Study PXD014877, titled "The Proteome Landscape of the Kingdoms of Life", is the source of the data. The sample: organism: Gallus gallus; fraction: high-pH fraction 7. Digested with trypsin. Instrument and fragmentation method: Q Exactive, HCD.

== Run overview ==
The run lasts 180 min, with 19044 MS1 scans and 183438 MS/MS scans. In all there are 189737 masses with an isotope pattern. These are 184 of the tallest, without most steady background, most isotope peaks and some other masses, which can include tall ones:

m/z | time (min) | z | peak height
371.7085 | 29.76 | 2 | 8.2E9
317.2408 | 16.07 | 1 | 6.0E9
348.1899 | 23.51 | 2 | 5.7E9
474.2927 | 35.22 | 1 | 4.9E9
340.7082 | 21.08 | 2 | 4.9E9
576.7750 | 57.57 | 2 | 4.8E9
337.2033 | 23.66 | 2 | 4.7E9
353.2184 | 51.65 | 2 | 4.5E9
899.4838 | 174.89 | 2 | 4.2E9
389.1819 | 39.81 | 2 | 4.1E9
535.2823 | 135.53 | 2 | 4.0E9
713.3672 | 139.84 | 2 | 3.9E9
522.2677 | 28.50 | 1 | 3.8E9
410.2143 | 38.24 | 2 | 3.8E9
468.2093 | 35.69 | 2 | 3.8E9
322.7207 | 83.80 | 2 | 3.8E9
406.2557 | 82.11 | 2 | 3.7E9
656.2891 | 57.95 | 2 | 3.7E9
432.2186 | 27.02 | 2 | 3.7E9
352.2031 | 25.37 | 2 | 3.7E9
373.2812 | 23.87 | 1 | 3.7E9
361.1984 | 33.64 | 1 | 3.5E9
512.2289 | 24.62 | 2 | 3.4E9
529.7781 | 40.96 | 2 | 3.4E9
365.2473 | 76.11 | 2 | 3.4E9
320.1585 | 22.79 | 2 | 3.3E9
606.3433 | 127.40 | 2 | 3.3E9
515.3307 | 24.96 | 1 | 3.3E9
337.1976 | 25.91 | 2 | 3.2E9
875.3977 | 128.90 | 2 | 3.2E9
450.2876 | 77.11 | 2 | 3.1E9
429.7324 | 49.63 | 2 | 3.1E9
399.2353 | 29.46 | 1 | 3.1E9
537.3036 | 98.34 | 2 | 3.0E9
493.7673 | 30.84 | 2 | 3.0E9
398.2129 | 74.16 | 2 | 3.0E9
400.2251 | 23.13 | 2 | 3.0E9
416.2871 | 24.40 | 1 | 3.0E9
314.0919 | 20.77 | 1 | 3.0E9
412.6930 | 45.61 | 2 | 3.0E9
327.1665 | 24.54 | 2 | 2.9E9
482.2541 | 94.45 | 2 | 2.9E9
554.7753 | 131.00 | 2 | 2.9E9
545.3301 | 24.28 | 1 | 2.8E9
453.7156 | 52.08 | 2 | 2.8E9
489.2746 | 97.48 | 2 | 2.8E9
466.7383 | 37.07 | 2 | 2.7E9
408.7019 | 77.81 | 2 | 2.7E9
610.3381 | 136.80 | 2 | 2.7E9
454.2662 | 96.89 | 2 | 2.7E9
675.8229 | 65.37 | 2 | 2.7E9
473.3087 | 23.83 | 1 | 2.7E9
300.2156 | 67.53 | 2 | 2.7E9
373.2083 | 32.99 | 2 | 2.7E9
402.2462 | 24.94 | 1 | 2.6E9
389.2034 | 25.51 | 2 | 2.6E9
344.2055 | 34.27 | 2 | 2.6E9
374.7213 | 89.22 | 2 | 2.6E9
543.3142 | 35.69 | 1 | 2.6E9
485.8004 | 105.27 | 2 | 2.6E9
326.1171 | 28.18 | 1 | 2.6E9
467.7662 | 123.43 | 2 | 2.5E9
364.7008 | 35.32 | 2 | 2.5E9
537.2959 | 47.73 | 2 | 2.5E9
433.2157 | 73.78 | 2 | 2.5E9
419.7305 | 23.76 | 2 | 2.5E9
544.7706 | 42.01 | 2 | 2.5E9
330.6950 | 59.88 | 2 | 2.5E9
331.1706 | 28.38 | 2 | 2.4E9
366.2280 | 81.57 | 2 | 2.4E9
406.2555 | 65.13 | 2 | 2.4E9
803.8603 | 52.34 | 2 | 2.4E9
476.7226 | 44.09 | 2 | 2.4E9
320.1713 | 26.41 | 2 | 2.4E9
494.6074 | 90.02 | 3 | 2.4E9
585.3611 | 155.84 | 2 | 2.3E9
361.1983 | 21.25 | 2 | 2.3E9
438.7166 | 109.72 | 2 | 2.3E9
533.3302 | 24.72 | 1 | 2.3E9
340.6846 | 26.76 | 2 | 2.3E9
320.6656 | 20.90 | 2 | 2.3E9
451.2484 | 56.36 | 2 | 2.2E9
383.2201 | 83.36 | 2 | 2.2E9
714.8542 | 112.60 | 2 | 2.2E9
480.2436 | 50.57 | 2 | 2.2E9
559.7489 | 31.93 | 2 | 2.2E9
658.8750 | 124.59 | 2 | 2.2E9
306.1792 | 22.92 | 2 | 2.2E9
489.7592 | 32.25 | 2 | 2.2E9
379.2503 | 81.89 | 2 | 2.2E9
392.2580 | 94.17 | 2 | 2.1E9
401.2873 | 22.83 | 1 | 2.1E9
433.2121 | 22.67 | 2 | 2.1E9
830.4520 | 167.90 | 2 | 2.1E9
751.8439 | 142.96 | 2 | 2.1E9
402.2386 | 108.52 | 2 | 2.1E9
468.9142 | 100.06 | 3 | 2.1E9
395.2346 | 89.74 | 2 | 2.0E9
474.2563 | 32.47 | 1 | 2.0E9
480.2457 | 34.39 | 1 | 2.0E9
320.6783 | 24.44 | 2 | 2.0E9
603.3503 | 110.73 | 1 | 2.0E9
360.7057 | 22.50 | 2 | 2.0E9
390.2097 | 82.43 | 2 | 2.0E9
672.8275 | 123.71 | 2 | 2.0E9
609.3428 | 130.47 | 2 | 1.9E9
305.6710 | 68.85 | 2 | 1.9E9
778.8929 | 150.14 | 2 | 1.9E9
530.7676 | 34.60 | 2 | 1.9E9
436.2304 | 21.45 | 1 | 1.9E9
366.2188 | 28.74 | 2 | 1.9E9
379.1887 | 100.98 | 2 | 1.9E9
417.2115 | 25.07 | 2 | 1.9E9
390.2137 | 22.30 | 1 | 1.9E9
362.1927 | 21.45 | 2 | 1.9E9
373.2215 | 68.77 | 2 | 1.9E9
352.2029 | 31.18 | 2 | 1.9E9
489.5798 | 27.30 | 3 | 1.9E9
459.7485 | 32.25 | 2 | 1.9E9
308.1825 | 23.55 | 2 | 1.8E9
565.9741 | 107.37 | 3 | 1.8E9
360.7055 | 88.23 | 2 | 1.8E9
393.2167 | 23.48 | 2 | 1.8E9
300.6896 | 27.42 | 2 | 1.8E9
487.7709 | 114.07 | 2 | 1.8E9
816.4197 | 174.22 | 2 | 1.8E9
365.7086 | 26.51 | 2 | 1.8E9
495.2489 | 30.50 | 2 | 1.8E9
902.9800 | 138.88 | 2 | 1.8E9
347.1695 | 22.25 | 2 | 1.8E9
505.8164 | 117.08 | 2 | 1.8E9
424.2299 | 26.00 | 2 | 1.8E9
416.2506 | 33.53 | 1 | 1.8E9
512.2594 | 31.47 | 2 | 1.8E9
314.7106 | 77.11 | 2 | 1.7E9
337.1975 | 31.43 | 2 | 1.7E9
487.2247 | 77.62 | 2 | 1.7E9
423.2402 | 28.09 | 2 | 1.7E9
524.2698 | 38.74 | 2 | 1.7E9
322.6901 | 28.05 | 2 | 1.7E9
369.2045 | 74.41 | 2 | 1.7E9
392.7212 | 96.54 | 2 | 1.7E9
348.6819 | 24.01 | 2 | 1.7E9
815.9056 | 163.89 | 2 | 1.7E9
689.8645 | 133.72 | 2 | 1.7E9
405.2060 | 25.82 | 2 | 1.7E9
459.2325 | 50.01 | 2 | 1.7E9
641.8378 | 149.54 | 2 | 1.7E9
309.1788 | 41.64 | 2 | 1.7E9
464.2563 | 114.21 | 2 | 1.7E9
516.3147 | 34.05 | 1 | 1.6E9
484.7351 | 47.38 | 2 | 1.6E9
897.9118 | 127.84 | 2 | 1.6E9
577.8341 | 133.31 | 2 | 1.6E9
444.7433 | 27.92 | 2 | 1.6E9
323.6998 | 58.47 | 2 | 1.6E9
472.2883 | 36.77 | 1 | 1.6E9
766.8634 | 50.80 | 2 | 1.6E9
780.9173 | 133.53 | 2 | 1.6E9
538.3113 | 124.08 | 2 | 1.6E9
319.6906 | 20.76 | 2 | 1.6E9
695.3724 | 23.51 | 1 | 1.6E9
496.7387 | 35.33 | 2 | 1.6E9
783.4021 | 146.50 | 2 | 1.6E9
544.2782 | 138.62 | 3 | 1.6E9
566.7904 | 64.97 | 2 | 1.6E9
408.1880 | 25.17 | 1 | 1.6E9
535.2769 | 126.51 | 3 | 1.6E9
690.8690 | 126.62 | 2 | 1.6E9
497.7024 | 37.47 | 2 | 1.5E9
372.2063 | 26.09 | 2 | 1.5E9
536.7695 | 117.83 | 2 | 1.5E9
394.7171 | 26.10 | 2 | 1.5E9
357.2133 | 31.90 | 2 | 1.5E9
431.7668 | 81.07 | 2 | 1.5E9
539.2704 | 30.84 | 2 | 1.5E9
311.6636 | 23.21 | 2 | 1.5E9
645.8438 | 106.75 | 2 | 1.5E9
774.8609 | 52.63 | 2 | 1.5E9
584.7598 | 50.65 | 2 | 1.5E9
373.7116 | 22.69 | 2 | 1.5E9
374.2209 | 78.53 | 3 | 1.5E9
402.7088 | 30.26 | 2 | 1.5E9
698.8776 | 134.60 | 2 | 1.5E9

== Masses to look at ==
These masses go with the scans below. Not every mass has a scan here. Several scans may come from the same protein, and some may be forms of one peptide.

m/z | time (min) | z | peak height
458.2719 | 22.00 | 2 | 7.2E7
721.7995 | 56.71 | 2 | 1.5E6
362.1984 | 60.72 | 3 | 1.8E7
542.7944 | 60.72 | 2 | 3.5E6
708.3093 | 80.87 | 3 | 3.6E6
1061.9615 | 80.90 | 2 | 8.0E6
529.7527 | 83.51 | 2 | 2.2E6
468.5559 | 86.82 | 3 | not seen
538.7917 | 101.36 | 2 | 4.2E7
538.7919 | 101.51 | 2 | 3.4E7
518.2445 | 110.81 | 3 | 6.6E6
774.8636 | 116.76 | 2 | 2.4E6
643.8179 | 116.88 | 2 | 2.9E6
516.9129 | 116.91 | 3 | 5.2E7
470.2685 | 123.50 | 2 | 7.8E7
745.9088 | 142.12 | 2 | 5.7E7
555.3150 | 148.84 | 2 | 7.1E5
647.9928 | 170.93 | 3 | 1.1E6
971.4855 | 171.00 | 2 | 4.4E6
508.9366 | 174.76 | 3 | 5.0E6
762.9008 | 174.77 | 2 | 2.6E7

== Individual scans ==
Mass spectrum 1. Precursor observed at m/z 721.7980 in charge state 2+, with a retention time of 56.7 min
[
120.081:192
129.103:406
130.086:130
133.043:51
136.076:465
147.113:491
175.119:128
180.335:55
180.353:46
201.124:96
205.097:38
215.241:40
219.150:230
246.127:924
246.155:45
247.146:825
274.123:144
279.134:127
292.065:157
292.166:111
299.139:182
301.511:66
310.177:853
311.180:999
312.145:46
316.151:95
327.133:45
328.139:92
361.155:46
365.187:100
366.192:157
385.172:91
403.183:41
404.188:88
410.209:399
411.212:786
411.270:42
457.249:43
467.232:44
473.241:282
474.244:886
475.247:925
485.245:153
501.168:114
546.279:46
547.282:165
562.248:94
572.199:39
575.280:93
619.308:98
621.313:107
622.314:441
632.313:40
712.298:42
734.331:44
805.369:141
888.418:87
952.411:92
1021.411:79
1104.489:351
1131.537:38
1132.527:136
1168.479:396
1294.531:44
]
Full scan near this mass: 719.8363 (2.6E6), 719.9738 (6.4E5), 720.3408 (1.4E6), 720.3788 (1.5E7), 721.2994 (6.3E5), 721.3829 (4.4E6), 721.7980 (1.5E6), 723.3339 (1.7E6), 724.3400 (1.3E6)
Ions assigned: 175.12: y1, 619.31: y5, 734.33: y6, 805.37: y7, 403.18: y7²⁺, 952.41: y8, 1168.48: y10, 274.12: b2, 361.16: b3, 1104.49: y10-CH4SO, 133.04: a1, 246.13: a2, 712.30: p-H2O²⁺
Peptide matches: {"C[Carbamidomethyl]ISEM[Oxidation]ADSEIDR selected as M+1": 0.80}

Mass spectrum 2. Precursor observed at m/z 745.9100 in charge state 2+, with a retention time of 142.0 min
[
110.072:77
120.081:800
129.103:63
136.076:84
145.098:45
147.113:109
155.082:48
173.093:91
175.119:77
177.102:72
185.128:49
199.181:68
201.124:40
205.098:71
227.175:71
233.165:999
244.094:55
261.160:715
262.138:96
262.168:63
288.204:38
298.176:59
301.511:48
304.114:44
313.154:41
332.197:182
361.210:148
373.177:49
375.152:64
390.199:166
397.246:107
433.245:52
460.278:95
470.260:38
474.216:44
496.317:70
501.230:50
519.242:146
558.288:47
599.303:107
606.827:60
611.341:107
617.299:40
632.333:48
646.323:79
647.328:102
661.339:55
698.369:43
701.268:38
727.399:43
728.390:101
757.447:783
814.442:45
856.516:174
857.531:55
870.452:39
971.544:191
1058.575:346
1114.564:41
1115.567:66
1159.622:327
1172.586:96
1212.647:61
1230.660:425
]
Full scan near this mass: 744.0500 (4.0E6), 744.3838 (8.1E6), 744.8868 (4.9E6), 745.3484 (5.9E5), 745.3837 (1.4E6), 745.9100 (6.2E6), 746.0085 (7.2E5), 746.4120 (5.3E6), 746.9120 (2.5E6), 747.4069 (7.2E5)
Ions assigned: 147.11: y1, 262.14: y2, 361.21: y3, 460.28: y4, 757.45: y7, 856.52: y8, 971.54: y9, 1058.58: y10, 1159.62: y11, 1230.66: y12, 261.16: b2, 332.20: b3, 433.25: b4, 129.10: y1-H2O, 1212.65: y12-H2O, 606.83: y12-H2O²⁺, 617.30: b6-H2O, 233.17: a2, 145.10: internal AT-CO, 155.08: internal AT-H2O, 173.09: internal AT, 185.13: internal LA, 201.12: internal SL, 298.18: internal PSL, 304.11: internal TSD, 375.15: internal ATSD, 397.25: internal VPSL, 496.32: internal PSLVV, 611.34: internal PSLVVD, 120.08: Imm-F
Peptide matches: {"FLATSDVPSLVVDK": 0.99}

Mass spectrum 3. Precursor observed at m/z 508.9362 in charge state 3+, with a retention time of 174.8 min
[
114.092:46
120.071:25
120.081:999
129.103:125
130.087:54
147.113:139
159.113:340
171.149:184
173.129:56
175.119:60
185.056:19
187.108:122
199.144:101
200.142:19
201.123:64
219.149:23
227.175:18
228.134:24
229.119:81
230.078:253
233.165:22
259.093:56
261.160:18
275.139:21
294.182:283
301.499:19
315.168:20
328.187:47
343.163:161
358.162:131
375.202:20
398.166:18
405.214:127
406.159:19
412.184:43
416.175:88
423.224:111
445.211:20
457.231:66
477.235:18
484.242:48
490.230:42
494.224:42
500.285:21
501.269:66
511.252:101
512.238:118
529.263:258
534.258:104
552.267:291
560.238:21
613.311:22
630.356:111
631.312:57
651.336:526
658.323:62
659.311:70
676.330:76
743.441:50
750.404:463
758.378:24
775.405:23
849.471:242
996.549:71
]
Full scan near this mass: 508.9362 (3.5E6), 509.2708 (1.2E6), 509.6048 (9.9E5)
Ions assigned: 147.11: y1, 294.18: y2, 423.22: y3, 552.27: y4, 651.34: y5, 750.40: y6, 849.47: y7, 996.55: y8, 187.11: b2, 416.18: b4, 529.26: b5, 676.33: b6, 775.41: b7, 129.10: y1-H2O, 130.09: y1-NH3, 405.21: y3-H2O, 534.26: y4-H2O, 398.17: b4-H2O, 511.25: b5-H2O, 512.24: b5-NH3, 658.32: b6-H2O, 659.31: b6-NH3, 758.38: b7-NH3, 159.11: a2, 501.27: a5, 171.15: internal VV-CO, 199.14: internal VV, 200.14: internal NL-CO, 201.12: internal VE-CO, 228.13: internal NL, 229.12: internal VE, 230.08: internal DN, 233.17: internal LF-CO, 259.09: internal EE, 261.16: internal LF, 328.19: internal VVE, 343.16: internal DNL, 358.16: internal VEE, 375.20: internal NLF, 406.16: internal EEF, 457.23: internal VVEE, 490.23: internal DNLF, 120.08: Imm-F
Peptide matches: {"SVDNLFVVVEEFK": 0.99}

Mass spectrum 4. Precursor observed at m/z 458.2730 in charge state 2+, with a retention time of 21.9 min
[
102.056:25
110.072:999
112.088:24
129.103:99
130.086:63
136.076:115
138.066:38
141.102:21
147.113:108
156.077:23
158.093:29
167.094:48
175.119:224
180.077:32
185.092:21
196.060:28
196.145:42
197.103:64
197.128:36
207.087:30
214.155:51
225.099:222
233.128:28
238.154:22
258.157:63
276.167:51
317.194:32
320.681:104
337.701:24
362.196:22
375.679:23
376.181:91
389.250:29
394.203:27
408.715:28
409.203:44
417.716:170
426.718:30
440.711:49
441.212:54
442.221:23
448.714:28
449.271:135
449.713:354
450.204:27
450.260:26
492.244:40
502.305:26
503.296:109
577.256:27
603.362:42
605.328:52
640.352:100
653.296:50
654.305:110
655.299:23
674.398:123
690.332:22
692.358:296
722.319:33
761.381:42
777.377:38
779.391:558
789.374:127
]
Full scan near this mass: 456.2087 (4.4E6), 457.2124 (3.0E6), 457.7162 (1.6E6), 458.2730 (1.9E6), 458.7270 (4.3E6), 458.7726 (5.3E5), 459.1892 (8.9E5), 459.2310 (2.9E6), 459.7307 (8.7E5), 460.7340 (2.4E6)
Ions assigned: 175.12: y1, 317.19: y3, 502.31: y4, 603.36: y5, 674.40: y6, 337.70: y6²⁺, 158.09: y1-NH3, 214.16: a2, 449.27: p-H2O²⁺, 112.09: Imm-R-NH3
Peptide matches: {"QLATK[Carbamidomethyl]AAR": 0.40}

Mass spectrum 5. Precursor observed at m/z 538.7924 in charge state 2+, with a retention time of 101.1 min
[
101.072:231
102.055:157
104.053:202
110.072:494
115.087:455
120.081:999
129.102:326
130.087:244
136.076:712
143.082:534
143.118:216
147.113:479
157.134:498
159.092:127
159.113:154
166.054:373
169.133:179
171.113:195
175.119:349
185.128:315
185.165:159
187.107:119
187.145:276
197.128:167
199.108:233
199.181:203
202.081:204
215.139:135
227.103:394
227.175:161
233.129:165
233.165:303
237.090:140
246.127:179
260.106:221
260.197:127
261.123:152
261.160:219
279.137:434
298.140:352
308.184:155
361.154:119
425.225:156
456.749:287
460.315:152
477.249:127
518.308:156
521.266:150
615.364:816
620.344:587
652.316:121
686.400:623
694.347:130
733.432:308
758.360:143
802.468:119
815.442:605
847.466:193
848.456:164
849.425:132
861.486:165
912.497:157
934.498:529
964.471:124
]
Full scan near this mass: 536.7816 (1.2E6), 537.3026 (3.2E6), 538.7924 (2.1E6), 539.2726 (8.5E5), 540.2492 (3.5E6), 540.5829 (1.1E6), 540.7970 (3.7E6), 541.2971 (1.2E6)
Ions assigned: 147.11: y1, 260.20: y2, 460.32: y4, 620.34: y5, 733.43: y6, 847.47: y7, 934.50: y8, 143.08: b2, 129.10: y1-H2O, 130.09: y1-NH3, 115.09: a2, 361.15: internal IC[Carbamidomethyl]S
Peptide matches: {"AASNIC[Carbamidomethyl]SLLK": 0.99}
Further peaks fit a co-eluting peptide: YPEAPPFVR [z=2] - 175.12: y1, 261.12: b2, 518.31: y4, 615.36: y5, 686.40: y6, 815.44: y7, 912.50: y8

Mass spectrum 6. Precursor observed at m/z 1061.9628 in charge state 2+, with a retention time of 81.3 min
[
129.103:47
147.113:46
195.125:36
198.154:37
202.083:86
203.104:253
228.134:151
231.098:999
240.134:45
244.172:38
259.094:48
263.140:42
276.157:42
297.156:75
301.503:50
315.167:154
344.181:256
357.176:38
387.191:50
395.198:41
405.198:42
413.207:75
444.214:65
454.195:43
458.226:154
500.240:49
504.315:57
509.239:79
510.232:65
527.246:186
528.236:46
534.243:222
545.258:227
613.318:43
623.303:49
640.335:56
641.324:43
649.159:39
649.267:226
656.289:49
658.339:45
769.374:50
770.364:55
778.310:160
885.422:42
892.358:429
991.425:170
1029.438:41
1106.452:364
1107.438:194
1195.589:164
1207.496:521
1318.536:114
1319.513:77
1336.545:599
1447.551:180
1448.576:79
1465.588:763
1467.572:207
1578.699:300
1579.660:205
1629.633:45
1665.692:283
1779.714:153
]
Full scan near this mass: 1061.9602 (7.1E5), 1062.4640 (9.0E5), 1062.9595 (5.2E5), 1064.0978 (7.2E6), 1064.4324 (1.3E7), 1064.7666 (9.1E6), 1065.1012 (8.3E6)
Ions assigned: 147.11: y1, 276.16: y2, 405.20: y3, 534.24: y4, 649.27: y5, 778.31: y6, 892.36: y7, 991.43: y8, 1106.45: y9, 1207.50: y10, 1336.55: y11, 1465.59: y12, 1665.69: y14, 231.10: b2, 344.18: b3, 458.23: b4, 545.26: b5, 658.34: b6, 129.10: y1-H2O, 387.19: y3-H2O, 1318.54: y11-H2O, 1319.51: y11-NH3, 1447.55: y12-H2O, 1448.58: y12-NH3, 527.25: b5-H2O, 528.24: b5-NH3, 640.34: b6-H2O, 641.32: b6-NH3, 769.37: b7-H2O, 770.36: b7-NH3, 203.10: a2, 202.08: internal NS, 228.13: internal IN, 259.09: internal EE, 297.16: internal INS-H2O, 315.17: internal INS, 357.18: internal EIN
Peptide matches: {"TEINSLEETDVNEDEEEK": 0.99}

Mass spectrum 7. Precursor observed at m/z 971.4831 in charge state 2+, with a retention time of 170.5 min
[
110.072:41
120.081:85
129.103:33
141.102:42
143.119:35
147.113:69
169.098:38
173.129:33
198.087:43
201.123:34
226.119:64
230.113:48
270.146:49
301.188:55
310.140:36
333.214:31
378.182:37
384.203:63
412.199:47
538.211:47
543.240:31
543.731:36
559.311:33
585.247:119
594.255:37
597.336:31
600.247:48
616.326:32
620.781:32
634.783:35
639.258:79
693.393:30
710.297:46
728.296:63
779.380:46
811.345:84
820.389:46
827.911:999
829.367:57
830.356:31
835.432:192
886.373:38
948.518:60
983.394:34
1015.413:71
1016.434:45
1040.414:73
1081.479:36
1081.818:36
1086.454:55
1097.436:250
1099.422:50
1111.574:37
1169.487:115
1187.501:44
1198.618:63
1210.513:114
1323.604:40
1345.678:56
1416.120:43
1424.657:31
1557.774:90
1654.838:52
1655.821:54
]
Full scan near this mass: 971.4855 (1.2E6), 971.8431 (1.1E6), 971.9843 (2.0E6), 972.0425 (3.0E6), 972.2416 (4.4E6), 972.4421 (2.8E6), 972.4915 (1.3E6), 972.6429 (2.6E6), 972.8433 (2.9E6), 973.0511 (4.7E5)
Ions assigned: 835.43: y7, 948.52: y8, 1111.57: y9, 1198.62: y10, 1345.68: y11, 1557.77: y13, 779.38: y13²⁺, 1654.84: y14, 827.91: y14²⁺, 270.15: b3-H2O, 310.14: internal PPD, 120.08: Imm-F
Peptide matches: {"TSVPPDFSYLPESSFIR": 0.90}

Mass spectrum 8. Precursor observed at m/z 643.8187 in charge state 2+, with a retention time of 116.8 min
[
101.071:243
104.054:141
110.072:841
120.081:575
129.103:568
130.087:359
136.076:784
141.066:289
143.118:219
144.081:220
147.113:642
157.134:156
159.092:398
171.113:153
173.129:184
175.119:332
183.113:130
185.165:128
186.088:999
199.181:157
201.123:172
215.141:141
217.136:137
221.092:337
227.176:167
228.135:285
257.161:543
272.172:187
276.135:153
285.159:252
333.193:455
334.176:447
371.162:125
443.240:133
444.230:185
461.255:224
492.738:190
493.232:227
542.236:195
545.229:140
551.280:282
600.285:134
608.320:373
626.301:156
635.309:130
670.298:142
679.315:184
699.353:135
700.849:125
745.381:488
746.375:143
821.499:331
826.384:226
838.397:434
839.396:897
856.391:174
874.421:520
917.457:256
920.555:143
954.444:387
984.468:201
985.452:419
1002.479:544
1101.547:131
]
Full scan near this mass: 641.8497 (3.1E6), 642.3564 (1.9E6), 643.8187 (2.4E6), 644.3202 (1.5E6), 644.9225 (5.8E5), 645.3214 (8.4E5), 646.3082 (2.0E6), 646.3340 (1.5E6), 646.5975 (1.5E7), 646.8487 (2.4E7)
Ions assigned: 147.11: y1, 333.19: y2, 461.26: y3, 608.32: y4, 745.38: y5, 874.42: y6, 1002.48: y7, 1101.55: y8, 551.28: y8²⁺, 186.09: b3, 285.16: b4, 679.32: b7, 826.38: b8, 954.44: b9, 129.10: y1-H2O, 130.09: y1-NH3, 443.24: y3-H2O, 444.23: y3-NH3, 984.47: y7-H2O, 985.45: y7-NH3, 492.74: y7-H2O²⁺, 493.23: y7-NH3²⁺, 257.16: a4, 635.31: p-NH3²⁺, 143.12: internal AV-CO, 171.11: internal AV, 228.14: internal VQ, 276.14: internal FQ, 542.24: internal QEHF, 101.07: Imm-Q, 110.07: Imm-H, 120.08: Imm-F, 159.09: Imm-W
Peptide matches: {"GGAVQEHFQWK": 0.99}

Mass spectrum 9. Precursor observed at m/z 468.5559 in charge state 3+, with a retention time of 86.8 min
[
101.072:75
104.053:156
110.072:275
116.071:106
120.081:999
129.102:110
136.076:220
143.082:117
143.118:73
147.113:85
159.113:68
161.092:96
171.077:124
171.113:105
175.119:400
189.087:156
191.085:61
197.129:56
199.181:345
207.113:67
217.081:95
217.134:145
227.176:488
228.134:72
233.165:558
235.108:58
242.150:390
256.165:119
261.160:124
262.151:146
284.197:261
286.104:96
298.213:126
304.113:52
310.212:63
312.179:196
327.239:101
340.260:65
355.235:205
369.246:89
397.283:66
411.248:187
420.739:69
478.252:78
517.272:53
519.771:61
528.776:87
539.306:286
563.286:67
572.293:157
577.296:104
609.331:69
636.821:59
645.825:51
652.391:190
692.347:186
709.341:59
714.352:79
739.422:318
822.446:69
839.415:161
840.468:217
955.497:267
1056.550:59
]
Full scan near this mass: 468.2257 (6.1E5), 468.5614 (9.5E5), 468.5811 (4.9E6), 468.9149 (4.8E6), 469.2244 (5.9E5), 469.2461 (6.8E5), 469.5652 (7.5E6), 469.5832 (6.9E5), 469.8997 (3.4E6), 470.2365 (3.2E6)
Ions assigned: 175.12: y1, 312.18: y2, 739.42: y5, 840.47: y6, 420.74: y6²⁺, 955.50: y7, 478.25: y7²⁺, 572.29: y9²⁺, 563.29: y9-H2O²⁺, 104.05: Imm-M, 110.07: Imm-H
Peptide matches: {"[Acetyl]-M[Oxidation]ATSDTDRRHR": 0.40}

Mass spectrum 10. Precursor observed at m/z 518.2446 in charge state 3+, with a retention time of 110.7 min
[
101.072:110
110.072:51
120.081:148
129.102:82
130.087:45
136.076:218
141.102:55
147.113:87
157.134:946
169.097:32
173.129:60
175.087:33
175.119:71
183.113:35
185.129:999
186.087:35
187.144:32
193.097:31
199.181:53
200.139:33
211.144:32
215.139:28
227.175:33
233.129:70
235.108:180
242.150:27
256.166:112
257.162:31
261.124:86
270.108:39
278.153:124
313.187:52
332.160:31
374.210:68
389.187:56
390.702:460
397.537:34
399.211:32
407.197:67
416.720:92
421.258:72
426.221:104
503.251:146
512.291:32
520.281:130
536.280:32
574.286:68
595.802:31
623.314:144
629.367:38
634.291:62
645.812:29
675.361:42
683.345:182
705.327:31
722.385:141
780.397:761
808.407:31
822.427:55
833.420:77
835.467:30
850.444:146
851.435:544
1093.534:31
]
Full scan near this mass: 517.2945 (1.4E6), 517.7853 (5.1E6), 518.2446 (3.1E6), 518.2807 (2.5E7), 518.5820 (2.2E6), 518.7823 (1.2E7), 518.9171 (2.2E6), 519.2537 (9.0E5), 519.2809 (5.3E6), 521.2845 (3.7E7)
Ions assigned: none
Peptide matches: no peptide assigned

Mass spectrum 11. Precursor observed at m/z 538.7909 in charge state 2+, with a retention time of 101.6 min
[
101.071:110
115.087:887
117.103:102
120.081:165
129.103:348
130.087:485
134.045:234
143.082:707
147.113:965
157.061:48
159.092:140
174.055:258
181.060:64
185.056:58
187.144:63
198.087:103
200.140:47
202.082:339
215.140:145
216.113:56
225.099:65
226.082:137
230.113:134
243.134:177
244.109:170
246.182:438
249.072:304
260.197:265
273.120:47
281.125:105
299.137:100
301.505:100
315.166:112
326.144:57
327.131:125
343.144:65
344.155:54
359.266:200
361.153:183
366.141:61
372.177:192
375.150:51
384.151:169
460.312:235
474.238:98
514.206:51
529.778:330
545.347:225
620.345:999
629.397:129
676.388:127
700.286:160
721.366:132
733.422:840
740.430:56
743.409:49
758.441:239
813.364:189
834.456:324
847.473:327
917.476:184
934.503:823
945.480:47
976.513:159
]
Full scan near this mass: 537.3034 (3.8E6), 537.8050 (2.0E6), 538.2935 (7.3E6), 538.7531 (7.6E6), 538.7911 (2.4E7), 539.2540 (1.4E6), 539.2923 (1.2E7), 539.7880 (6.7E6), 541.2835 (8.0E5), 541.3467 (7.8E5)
The same precursor as scan 5. Shared peaks include that scan's b2, y1, y2, y4, y5, y6, y7 and y8.
Ions assigned: 147.11: y1, 260.20: y2, 460.31: y4, 620.35: y5, 733.42: y6, 847.47: y7, 934.50: y8, 143.08: b2, 230.11: b3, 344.16: b4, 129.10: y1-H2O, 130.09: y1-NH3, 917.48: y8-NH3, 326.14: b4-H2O, 327.13: b4-NH3, 115.09: a2, 202.08: internal SN, 273.12: internal ASN, 315.17: internal SNI, 343.14: internal IC[Carbamidomethyl]S-H2O, 361.15: internal IC[Carbamidomethyl]S, 474.24: internal IC[Carbamidomethyl]SL
Peptide matches: {"AASNIC[Carbamidomethyl]SLLK": 0.99}

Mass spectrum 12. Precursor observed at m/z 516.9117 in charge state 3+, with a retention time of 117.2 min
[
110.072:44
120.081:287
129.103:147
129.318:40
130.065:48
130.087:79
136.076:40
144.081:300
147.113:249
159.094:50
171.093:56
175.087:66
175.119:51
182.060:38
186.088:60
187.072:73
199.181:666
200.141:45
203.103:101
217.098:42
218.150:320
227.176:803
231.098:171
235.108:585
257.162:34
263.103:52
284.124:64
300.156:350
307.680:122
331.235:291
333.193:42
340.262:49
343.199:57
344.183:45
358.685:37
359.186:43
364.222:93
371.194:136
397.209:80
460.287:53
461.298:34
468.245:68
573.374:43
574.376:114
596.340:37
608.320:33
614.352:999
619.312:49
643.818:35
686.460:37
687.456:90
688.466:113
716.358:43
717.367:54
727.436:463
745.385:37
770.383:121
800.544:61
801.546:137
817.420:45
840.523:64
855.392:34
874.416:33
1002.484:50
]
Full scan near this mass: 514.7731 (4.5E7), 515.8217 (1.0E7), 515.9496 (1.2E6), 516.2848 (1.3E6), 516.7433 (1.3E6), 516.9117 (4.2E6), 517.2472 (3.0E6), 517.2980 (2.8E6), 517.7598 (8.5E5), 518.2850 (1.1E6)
Compared with scan 8, the neutral mass is about 262.09 Da heavier. The two peak together, so the shorter may have broken off the longer in the ion source. Shared peaks include that scan's y1, y2, y4, y5, y6 and y7.
Ions assigned: 147.11: y1, 333.19: y2, 608.32: y4, 745.39: y5, 874.42: y6, 1002.48: y7, 643.82: y11²⁺, 263.10: b2, 129.10: y1-H2O, 130.09: y1-NH3, 235.11: a2, 110.07: Imm-H, 120.08: Imm-F, 159.09: Imm-W
Peptide matches: {"DFGGAVQEHFQWK": 0.99}
Further peaks fit a co-eluting peptide: TEIIILATR [z=2] - 175.12: y1, 231.10: b2, 344.18: b3, 460.29: y4, 573.37: y5, 686.46: y6

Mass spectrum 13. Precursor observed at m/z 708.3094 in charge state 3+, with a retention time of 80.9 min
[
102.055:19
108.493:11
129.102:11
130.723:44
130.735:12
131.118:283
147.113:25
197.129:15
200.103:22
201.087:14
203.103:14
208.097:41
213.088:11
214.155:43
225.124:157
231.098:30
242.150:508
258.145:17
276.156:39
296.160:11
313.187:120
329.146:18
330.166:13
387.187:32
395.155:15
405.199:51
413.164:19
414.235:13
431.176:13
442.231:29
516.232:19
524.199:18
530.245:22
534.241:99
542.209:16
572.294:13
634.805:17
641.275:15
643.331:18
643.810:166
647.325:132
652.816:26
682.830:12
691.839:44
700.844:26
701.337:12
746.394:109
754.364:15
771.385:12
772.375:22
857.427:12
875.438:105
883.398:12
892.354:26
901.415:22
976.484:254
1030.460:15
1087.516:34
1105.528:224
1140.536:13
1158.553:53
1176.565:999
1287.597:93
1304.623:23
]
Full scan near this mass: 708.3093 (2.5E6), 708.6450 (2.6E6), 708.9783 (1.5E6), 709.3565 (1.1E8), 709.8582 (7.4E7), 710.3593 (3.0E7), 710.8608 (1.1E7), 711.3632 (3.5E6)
Same neutral mass as scan 6, at another charge and at about the same time. Recurring here: that scan's b2, y1, y2, y3, y4 and y7.
Ions assigned: 147.11: y1, 276.16: y2, 405.20: y3, 203.10: y3²⁺, 534.24: y4, 892.35: y7, 231.10: b2, 129.10: y1-H2O, 258.15: y2-H2O, 387.19: y3-H2O, 516.23: y4-H2O, 213.09: b2-H2O, 102.06: Imm-E
Peptide matches: {"TEINSLEETDVNEDEEEK": 0.90}

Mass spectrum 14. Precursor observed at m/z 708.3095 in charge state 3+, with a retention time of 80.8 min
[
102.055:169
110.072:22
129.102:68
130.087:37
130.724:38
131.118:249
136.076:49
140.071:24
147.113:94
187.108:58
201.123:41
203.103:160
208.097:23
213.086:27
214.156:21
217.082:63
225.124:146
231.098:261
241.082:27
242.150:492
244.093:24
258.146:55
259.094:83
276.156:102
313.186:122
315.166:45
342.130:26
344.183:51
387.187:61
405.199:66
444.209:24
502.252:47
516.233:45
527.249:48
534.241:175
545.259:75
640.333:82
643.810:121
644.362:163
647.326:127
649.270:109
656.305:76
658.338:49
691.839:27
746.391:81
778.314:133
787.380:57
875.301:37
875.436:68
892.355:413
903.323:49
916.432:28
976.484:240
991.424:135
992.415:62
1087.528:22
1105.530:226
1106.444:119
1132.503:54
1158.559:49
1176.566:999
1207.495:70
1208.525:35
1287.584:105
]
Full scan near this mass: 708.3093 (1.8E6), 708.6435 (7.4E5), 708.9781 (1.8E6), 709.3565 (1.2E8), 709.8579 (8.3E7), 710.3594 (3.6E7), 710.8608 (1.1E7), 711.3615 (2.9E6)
The same precursor as scan 13 and at about the same time. Recurring here: that scan's b2, y1, y2, y3, y3²⁺, y4 and y7.
Ions assigned: 147.11: y1, 276.16: y2, 405.20: y3, 203.10: y3²⁺, 534.24: y4, 649.27: y5, 778.31: y6, 892.36: y7, 991.42: y8, 1106.44: y9, 1207.50: y10, 231.10: b2, 344.18: b3, 545.26: b5, 658.34: b6, 787.38: b7, 916.43: b8, 1132.50: b10, 129.10: y1-H2O, 130.09: y1-NH3, 258.15: y2-H2O, 387.19: y3-H2O, 516.23: y4-H2O, 213.09: b2-H2O, 527.25: b5-H2O, 640.33: b6-H2O, 315.17: internal INS, 444.21: internal EINS, 102.06: Imm-E
Peptide matches: {"TEINSLEETDVNEDEEEK": 0.99}

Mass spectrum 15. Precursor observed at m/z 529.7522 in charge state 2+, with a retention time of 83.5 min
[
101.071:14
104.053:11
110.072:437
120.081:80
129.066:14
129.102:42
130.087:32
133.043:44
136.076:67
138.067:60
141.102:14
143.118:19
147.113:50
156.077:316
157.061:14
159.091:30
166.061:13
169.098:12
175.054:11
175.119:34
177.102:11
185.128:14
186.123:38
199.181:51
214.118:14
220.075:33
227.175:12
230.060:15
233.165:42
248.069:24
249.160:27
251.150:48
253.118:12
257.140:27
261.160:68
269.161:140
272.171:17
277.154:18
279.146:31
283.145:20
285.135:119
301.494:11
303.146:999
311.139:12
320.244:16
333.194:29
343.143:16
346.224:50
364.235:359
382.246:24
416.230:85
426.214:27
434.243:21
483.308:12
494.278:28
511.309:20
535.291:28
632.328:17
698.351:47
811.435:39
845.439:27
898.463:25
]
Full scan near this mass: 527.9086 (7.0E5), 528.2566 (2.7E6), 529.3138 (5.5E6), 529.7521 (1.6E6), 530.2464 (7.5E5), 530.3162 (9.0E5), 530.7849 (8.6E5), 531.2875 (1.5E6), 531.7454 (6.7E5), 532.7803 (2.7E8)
Ions assigned: 147.11: y1, 333.19: y2, 434.24: y3, 535.29: y4, 698.35: y5, 811.44: y6, 898.46: y7, 248.07: b2, 129.10: y1-H2O, 130.09: y1-NH3, 416.23: y3-H2O, 230.06: b2-H2O, 343.14: b3-H2O, 133.04: a1, 220.08: a2, 136.08: Imm-Y, 159.09: Imm-W
Peptide matches: {"C[Carbamidomethyl]SLYTTWK": 0.90}

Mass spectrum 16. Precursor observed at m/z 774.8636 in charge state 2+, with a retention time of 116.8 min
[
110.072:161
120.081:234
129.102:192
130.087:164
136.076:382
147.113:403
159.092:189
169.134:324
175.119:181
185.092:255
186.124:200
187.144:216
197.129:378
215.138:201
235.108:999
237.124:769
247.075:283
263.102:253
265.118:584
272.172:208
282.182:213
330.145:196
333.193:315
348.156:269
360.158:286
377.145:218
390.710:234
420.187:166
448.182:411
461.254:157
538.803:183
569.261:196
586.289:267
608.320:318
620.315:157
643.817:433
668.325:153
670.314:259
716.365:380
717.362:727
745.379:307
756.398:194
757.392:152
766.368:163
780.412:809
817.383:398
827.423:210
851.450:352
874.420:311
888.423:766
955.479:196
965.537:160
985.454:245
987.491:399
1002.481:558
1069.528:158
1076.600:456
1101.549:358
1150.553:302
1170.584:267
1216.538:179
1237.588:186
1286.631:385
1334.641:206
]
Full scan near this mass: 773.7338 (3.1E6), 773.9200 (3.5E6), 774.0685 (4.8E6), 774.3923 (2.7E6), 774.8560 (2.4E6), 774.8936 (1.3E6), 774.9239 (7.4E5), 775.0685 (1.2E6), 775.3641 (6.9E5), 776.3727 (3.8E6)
The same neutral mass as scan 12, at another charge and at about the same time. Recurring here: that scan's b2, y1, y2, y4, y5, y6, y7 and y11²⁺.
Ions assigned: 147.11: y1, 333.19: y2, 461.25: y3, 608.32: y4, 745.38: y5, 874.42: y6, 1002.48: y7, 1101.55: y8, 1286.63: y11, 643.82: y11²⁺, 263.10: b2, 377.15: b4, 448.18: b5, 1216.54: b11, 129.10: y1-H2O, 130.09: y1-NH3, 985.45: y7-NH3, 235.11: a2, 420.19: a5, 110.07: Imm-H, 120.08: Imm-F, 159.09: Imm-W
Peptide matches: {"DFGGAVQEHFQWK": 0.99}

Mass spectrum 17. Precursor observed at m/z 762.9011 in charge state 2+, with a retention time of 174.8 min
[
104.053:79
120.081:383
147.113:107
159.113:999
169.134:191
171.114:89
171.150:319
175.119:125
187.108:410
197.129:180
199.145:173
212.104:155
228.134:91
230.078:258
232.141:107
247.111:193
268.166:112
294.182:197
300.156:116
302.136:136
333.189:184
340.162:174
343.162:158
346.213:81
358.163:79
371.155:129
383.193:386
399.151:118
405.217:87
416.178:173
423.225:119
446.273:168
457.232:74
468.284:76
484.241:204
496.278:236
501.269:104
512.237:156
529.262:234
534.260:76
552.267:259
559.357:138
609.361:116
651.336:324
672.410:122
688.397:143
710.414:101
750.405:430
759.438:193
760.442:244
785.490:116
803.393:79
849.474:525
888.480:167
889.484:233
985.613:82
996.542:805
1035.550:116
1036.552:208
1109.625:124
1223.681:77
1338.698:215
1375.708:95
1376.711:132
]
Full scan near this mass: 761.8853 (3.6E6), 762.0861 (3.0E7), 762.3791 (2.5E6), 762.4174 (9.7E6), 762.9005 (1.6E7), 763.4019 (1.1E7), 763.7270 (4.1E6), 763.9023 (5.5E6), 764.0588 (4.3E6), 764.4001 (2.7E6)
The same neutral mass as scan 3, in a different charge state and at about the same time. The peaks in common include scan 3's y1, y2, y3, y4, y5, y6, y7 and y8.
Ions assigned: 147.11: y1, 294.18: y2, 423.23: y3, 552.27: y4, 651.34: y5, 750.41: y6, 849.47: y7, 996.54: y8, 1109.63: y9, 1223.68: y10, 1338.70: y11, 187.11: b2, 302.14: b3, 416.18: b4, 529.26: b5, 405.22: y3-H2O, 534.26: y4-H2O, 399.15: b4-NH3, 512.24: b5-NH3, 159.11: a2, 501.27: a5, 171.15: internal VV-CO, 199.15: internal VV, 228.13: internal NL, 230.08: internal DN, 343.16: internal DNL, 346.21: internal FVV, 358.16: internal VEE, 457.23: internal VVEE, 120.08: Imm-F
Peptide matches: {"SVDNLFVVVEEFK": 0.99}

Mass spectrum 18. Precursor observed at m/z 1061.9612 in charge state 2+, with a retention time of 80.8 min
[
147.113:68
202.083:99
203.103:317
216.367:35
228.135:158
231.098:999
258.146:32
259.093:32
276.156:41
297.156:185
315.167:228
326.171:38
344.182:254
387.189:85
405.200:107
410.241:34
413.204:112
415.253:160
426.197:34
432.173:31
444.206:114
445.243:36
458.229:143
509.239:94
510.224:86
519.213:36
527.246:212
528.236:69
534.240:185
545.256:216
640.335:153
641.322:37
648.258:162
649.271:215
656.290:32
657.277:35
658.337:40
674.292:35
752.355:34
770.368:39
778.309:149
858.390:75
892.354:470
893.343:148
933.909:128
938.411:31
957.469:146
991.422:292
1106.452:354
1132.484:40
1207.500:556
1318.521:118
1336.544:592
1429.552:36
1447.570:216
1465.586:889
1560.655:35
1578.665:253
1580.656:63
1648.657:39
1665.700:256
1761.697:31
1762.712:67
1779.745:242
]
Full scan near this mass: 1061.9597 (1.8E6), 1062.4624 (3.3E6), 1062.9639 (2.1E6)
The same neutral mass as scan 14, at another charge and at about the same time. The peaks in common include scan 14's y3, y4, y5, y6, y7, y8, y9 and y10.
Ions assigned: 147.11: y1, 276.16: y2, 405.20: y3, 534.24: y4, 649.27: y5, 778.31: y6, 892.35: y7, 991.42: y8, 1106.45: y9, 1207.50: y10, 1336.54: y11, 1465.59: y12, 1578.67: y13, 1665.70: y14, 1779.75: y15, 231.10: b2, 344.18: b3, 458.23: b4, 545.26: b5, 658.34: b6, 258.15: y2-H2O, 387.19: y3-H2O, 1318.52: y11-H2O, 1447.57: y12-H2O, 1560.66: y13-H2O, 1648.66: y14-NH3, 1762.71: y15-NH3, 938.41: y16-NH3²⁺, 326.17: b3-H2O, 527.25: b5-H2O, 528.24: b5-NH3, 640.34: b6-H2O, 641.32: b6-NH3, 770.37: b7-NH3, 203.10: a2, 202.08: internal NS, 228.14: internal IN, 259.09: internal EE, 297.16: internal INS-H2O, 315.17: internal INS, 444.21: internal EINS
Peptide matches: {"TEINSLEETDVNEDEEEK": 0.99}

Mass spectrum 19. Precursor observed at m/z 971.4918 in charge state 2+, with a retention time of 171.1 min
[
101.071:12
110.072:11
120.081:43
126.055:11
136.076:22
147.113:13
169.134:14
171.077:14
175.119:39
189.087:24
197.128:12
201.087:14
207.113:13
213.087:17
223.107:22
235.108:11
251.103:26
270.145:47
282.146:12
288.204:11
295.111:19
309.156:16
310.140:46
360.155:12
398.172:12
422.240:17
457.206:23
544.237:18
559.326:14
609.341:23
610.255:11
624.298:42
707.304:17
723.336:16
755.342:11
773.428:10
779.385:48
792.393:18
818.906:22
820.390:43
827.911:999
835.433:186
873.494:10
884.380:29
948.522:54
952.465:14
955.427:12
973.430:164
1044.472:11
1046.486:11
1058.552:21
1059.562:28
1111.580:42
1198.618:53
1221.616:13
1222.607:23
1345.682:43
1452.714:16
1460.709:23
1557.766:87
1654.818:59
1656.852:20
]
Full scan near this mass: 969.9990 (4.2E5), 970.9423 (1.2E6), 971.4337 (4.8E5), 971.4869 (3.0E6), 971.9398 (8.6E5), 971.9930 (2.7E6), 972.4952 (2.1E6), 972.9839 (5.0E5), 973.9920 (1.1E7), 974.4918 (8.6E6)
The same precursor as scan 7. Recurring here: that scan's y8, y9, y10, y11, y13, y13²⁺, y14 and y14²⁺.
Ions assigned: 175.12: y1, 288.20: y2, 609.34: y5, 835.43: y7, 948.52: y8, 1111.58: y9, 1198.62: y10, 1345.68: y11, 1460.71: y12, 1557.77: y13, 779.39: y13²⁺, 1654.82: y14, 827.91: y14²⁺, 189.09: b2, 818.91: y14-H2O²⁺, 171.08: b2-H2O, 270.15: b3-H2O, 169.13: internal VP-CO, 197.13: internal VP, 207.11: internal FS-CO, 213.09: internal PD, 223.11: internal SY-CO, 235.11: internal FS, 251.10: internal SY, 310.14: internal PPD, 360.16: internal PDF, 398.17: internal FSY, 457.21: internal PPDF, 610.26: internal PDFSY, 707.30: internal PPDFSY, 723.34: internal PDFSYL, 120.08: Imm-F, 136.08: Imm-Y
Peptide matches: {"TSVPPDFSYLPESSFIR": 0.90}

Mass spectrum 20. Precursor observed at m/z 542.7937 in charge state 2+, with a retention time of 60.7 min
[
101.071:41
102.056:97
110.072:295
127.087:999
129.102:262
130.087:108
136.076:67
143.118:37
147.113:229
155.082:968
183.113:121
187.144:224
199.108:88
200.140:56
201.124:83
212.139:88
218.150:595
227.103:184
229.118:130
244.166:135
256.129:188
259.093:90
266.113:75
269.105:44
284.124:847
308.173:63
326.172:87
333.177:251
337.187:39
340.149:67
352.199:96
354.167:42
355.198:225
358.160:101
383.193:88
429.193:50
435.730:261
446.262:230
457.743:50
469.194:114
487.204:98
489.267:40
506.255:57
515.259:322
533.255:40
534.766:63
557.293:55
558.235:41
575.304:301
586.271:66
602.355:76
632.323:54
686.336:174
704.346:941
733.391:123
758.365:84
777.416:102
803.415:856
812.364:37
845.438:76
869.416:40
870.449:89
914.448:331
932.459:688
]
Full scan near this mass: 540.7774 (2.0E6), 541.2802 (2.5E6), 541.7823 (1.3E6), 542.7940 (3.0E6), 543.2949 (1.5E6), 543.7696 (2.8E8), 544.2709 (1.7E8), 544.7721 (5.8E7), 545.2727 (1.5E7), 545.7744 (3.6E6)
Ions assigned: 147.11: y1, 244.17: y2, 489.27: y5, 602.36: y6, 733.39: y7, 870.45: y8, 435.73: y8²⁺, 352.20: b3, 129.10: y1-H2O, 130.09: y1-NH3, 187.14: a2, 110.07: Imm-H
Peptide matches: {"TIHMLGSTPK": 0.90}
Further peaks fit a co-eluting peptide: GPEVEELDAK [z=2] - 155.08: b2, 218.15: y2, 284.12: b3, 333.18: y3, 383.19: b4, 446.26: y4, 575.30: y5, 704.35: y6, 803.42: y7, 932.46: y8

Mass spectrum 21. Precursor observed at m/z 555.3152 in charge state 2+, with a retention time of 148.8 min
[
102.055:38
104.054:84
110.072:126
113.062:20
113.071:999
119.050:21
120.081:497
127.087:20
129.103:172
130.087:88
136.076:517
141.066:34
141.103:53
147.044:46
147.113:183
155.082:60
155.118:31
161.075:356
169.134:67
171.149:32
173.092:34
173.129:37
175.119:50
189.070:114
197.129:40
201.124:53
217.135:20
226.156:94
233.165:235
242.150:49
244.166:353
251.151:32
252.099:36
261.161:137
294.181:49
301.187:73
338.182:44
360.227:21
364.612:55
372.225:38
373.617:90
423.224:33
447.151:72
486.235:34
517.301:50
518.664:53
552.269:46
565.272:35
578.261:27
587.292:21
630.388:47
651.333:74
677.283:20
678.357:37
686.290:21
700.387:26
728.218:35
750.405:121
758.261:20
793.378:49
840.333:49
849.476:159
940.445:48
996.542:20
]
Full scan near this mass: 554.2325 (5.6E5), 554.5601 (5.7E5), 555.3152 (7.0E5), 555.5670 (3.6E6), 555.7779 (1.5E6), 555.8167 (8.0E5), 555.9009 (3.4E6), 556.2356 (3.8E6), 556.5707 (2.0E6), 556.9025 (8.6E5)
Compared with scan 3, the neutral mass is about 415.17 Da lighter. Shared peaks include that scan's y1, y2, y3, y4, y5, y6, y7 and y8. Shifted by that mass: scan 3's b6 to 261.16 (b2 here), b7 to 360.23 (b3 here).
Ions assigned: 147.11: y1, 294.18: y2, 423.22: y3, 552.27: y4, 651.33: y5, 750.41: y6, 849.48: y7, 996.54: y8, 261.16: b2, 360.23: b3, 129.10: y1-H2O, 130.09: y1-NH3, 233.17: a2, 102.06: Imm-E, 120.08: Imm-F
Peptide matches: {"LFVVVEEFK": 0.99}

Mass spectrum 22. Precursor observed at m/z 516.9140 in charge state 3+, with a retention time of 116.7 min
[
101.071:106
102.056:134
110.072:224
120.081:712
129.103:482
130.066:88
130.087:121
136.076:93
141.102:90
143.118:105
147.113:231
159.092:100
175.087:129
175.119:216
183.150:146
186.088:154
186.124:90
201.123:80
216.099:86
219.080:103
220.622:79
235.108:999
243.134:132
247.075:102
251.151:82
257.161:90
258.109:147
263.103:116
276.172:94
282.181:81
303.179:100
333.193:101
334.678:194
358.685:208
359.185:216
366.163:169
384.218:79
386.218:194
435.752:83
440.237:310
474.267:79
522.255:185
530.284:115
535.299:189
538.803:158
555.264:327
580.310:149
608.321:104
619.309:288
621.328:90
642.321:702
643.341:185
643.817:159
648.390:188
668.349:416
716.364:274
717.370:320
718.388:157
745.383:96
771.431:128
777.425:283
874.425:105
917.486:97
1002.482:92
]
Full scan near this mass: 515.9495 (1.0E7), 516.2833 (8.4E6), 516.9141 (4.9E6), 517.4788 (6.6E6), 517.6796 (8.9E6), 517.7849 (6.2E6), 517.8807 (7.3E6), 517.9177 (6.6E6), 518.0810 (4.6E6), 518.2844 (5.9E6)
Same precursor as scan 12. Recurring here: that scan's b2, y1, y2, y4, y5, y6, y7 and y11²⁺.
Ions assigned: 147.11: y1, 333.19: y2, 608.32: y4, 745.38: y5, 874.43: y6, 1002.48: y7, 643.82: y11²⁺, 263.10: b2, 129.10: y1-H2O, 130.09: y1-NH3, 235.11: a2, 186.09: internal GGA, 101.07: Imm-Q, 102.06: Imm-E, 110.07: Imm-H, 120.08: Imm-F, 159.09: Imm-W
Peptide matches: {"DFGGAVQEHFQWK": 0.99}

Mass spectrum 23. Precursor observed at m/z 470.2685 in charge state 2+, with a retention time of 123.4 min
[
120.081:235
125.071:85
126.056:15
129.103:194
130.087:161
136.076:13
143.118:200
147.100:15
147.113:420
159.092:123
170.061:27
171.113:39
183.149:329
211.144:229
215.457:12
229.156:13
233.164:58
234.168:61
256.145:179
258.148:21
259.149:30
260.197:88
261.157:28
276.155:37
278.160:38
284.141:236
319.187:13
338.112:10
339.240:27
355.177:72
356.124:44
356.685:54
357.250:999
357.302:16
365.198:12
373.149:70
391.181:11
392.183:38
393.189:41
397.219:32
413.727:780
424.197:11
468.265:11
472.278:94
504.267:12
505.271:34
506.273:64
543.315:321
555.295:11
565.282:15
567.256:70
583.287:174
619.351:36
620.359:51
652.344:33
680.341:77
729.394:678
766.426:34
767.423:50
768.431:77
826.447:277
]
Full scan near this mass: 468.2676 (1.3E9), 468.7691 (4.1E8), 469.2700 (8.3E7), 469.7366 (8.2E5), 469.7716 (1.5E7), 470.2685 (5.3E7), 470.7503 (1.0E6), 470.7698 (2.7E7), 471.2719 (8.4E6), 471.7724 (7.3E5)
Ions assigned: 147.11: y1, 260.20: y2, 357.25: y3, 472.28: y4, 543.32: y5, 729.39: y6, 365.20: y6²⁺, 826.45: y7, 413.73: y7²⁺, 211.14: b2, 468.27: b4, 583.29: b5, 680.34: b6, 129.10: y1-H2O, 130.09: y1-NH3, 339.24: y3-H2O, 356.69: y6-NH3²⁺, 565.28: b5-H2O, 183.15: a2, 555.30: a5, 652.34: a6, 256.15: internal PW-CO, 284.14: internal PW, 355.18: internal PWA, 373.15: internal WAD, 567.26: internal PWADP, 159.09: Imm-W
Peptide matches: {"LPWADPLK": 0.99}

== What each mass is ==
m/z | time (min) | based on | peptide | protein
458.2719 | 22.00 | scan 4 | QLATK[Carbamidomethyl]AAR (only a guess) | H3-I (or a close relative), if the peptide is right
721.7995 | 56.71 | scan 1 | C[Carbamidomethyl]ISEM[Oxidation]ADSEIDR selected as M+1 (uncertain) | FOCAD, if the peptide is right
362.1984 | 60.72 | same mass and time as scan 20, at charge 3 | TIHMLGSTPK | FOCAD
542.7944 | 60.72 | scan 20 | TIHMLGSTPK | FOCAD
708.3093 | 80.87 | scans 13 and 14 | TEINSLEETDVNEDEEEK | FOCAD
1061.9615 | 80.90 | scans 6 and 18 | TEINSLEETDVNEDEEEK | FOCAD
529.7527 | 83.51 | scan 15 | C[Carbamidomethyl]SLYTTWK | FOCAD
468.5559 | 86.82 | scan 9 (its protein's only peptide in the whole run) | [Acetyl]-M[Oxidation]ATSDTDRRHR (only a guess) | Sucrose transport protein SUC4 (A0A654E9X1), if the peptide is right (rests on one peptide)
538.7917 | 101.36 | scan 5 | AASNIC[Carbamidomethyl]SLLK | THUMPD3
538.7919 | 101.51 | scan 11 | AASNIC[Carbamidomethyl]SLLK | THUMPD3
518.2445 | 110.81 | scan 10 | unlabelled | -
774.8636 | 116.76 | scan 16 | DFGGAVQEHFQWK | THUMPD3
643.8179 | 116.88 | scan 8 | GGAVQEHFQWK | THUMPD3
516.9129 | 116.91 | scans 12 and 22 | DFGGAVQEHFQWK | THUMPD3
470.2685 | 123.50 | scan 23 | LPWADPLK | THUMPD3
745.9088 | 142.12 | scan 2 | FLATSDVPSLVVDK | FOCAD
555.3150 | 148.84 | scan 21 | LFVVVEEFK | THUMPD3
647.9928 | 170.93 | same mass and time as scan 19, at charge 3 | TSVPPDFSYLPESSFIR | FOCAD
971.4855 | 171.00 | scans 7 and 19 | TSVPPDFSYLPESSFIR | FOCAD
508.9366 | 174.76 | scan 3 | SVDNLFVVVEEFK | THUMPD3
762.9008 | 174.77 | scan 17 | SVDNLFVVVEEFK | THUMPD3

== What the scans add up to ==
- Scans 2, 6, 7, 13, 14, 15, 18, 19 and 20: 5 peptides of Focadhesin (FOCAD, A0A8V0YGL2). These scans cover residues 411-418, 527-536, 562-575, 731-748 and 1349-1365 of its 1800 residues. Scan 1 may belong here too.
- Scans 3, 5, 8, 11, 12, 16, 17, 21, 22 and 23: 6 peptides of THUMP domain containing 3 (THUMPD3, A0A1L1RRY6). These scans cover residues 74-86, 108-115, 248-260 and 359-368 of its 496 residues.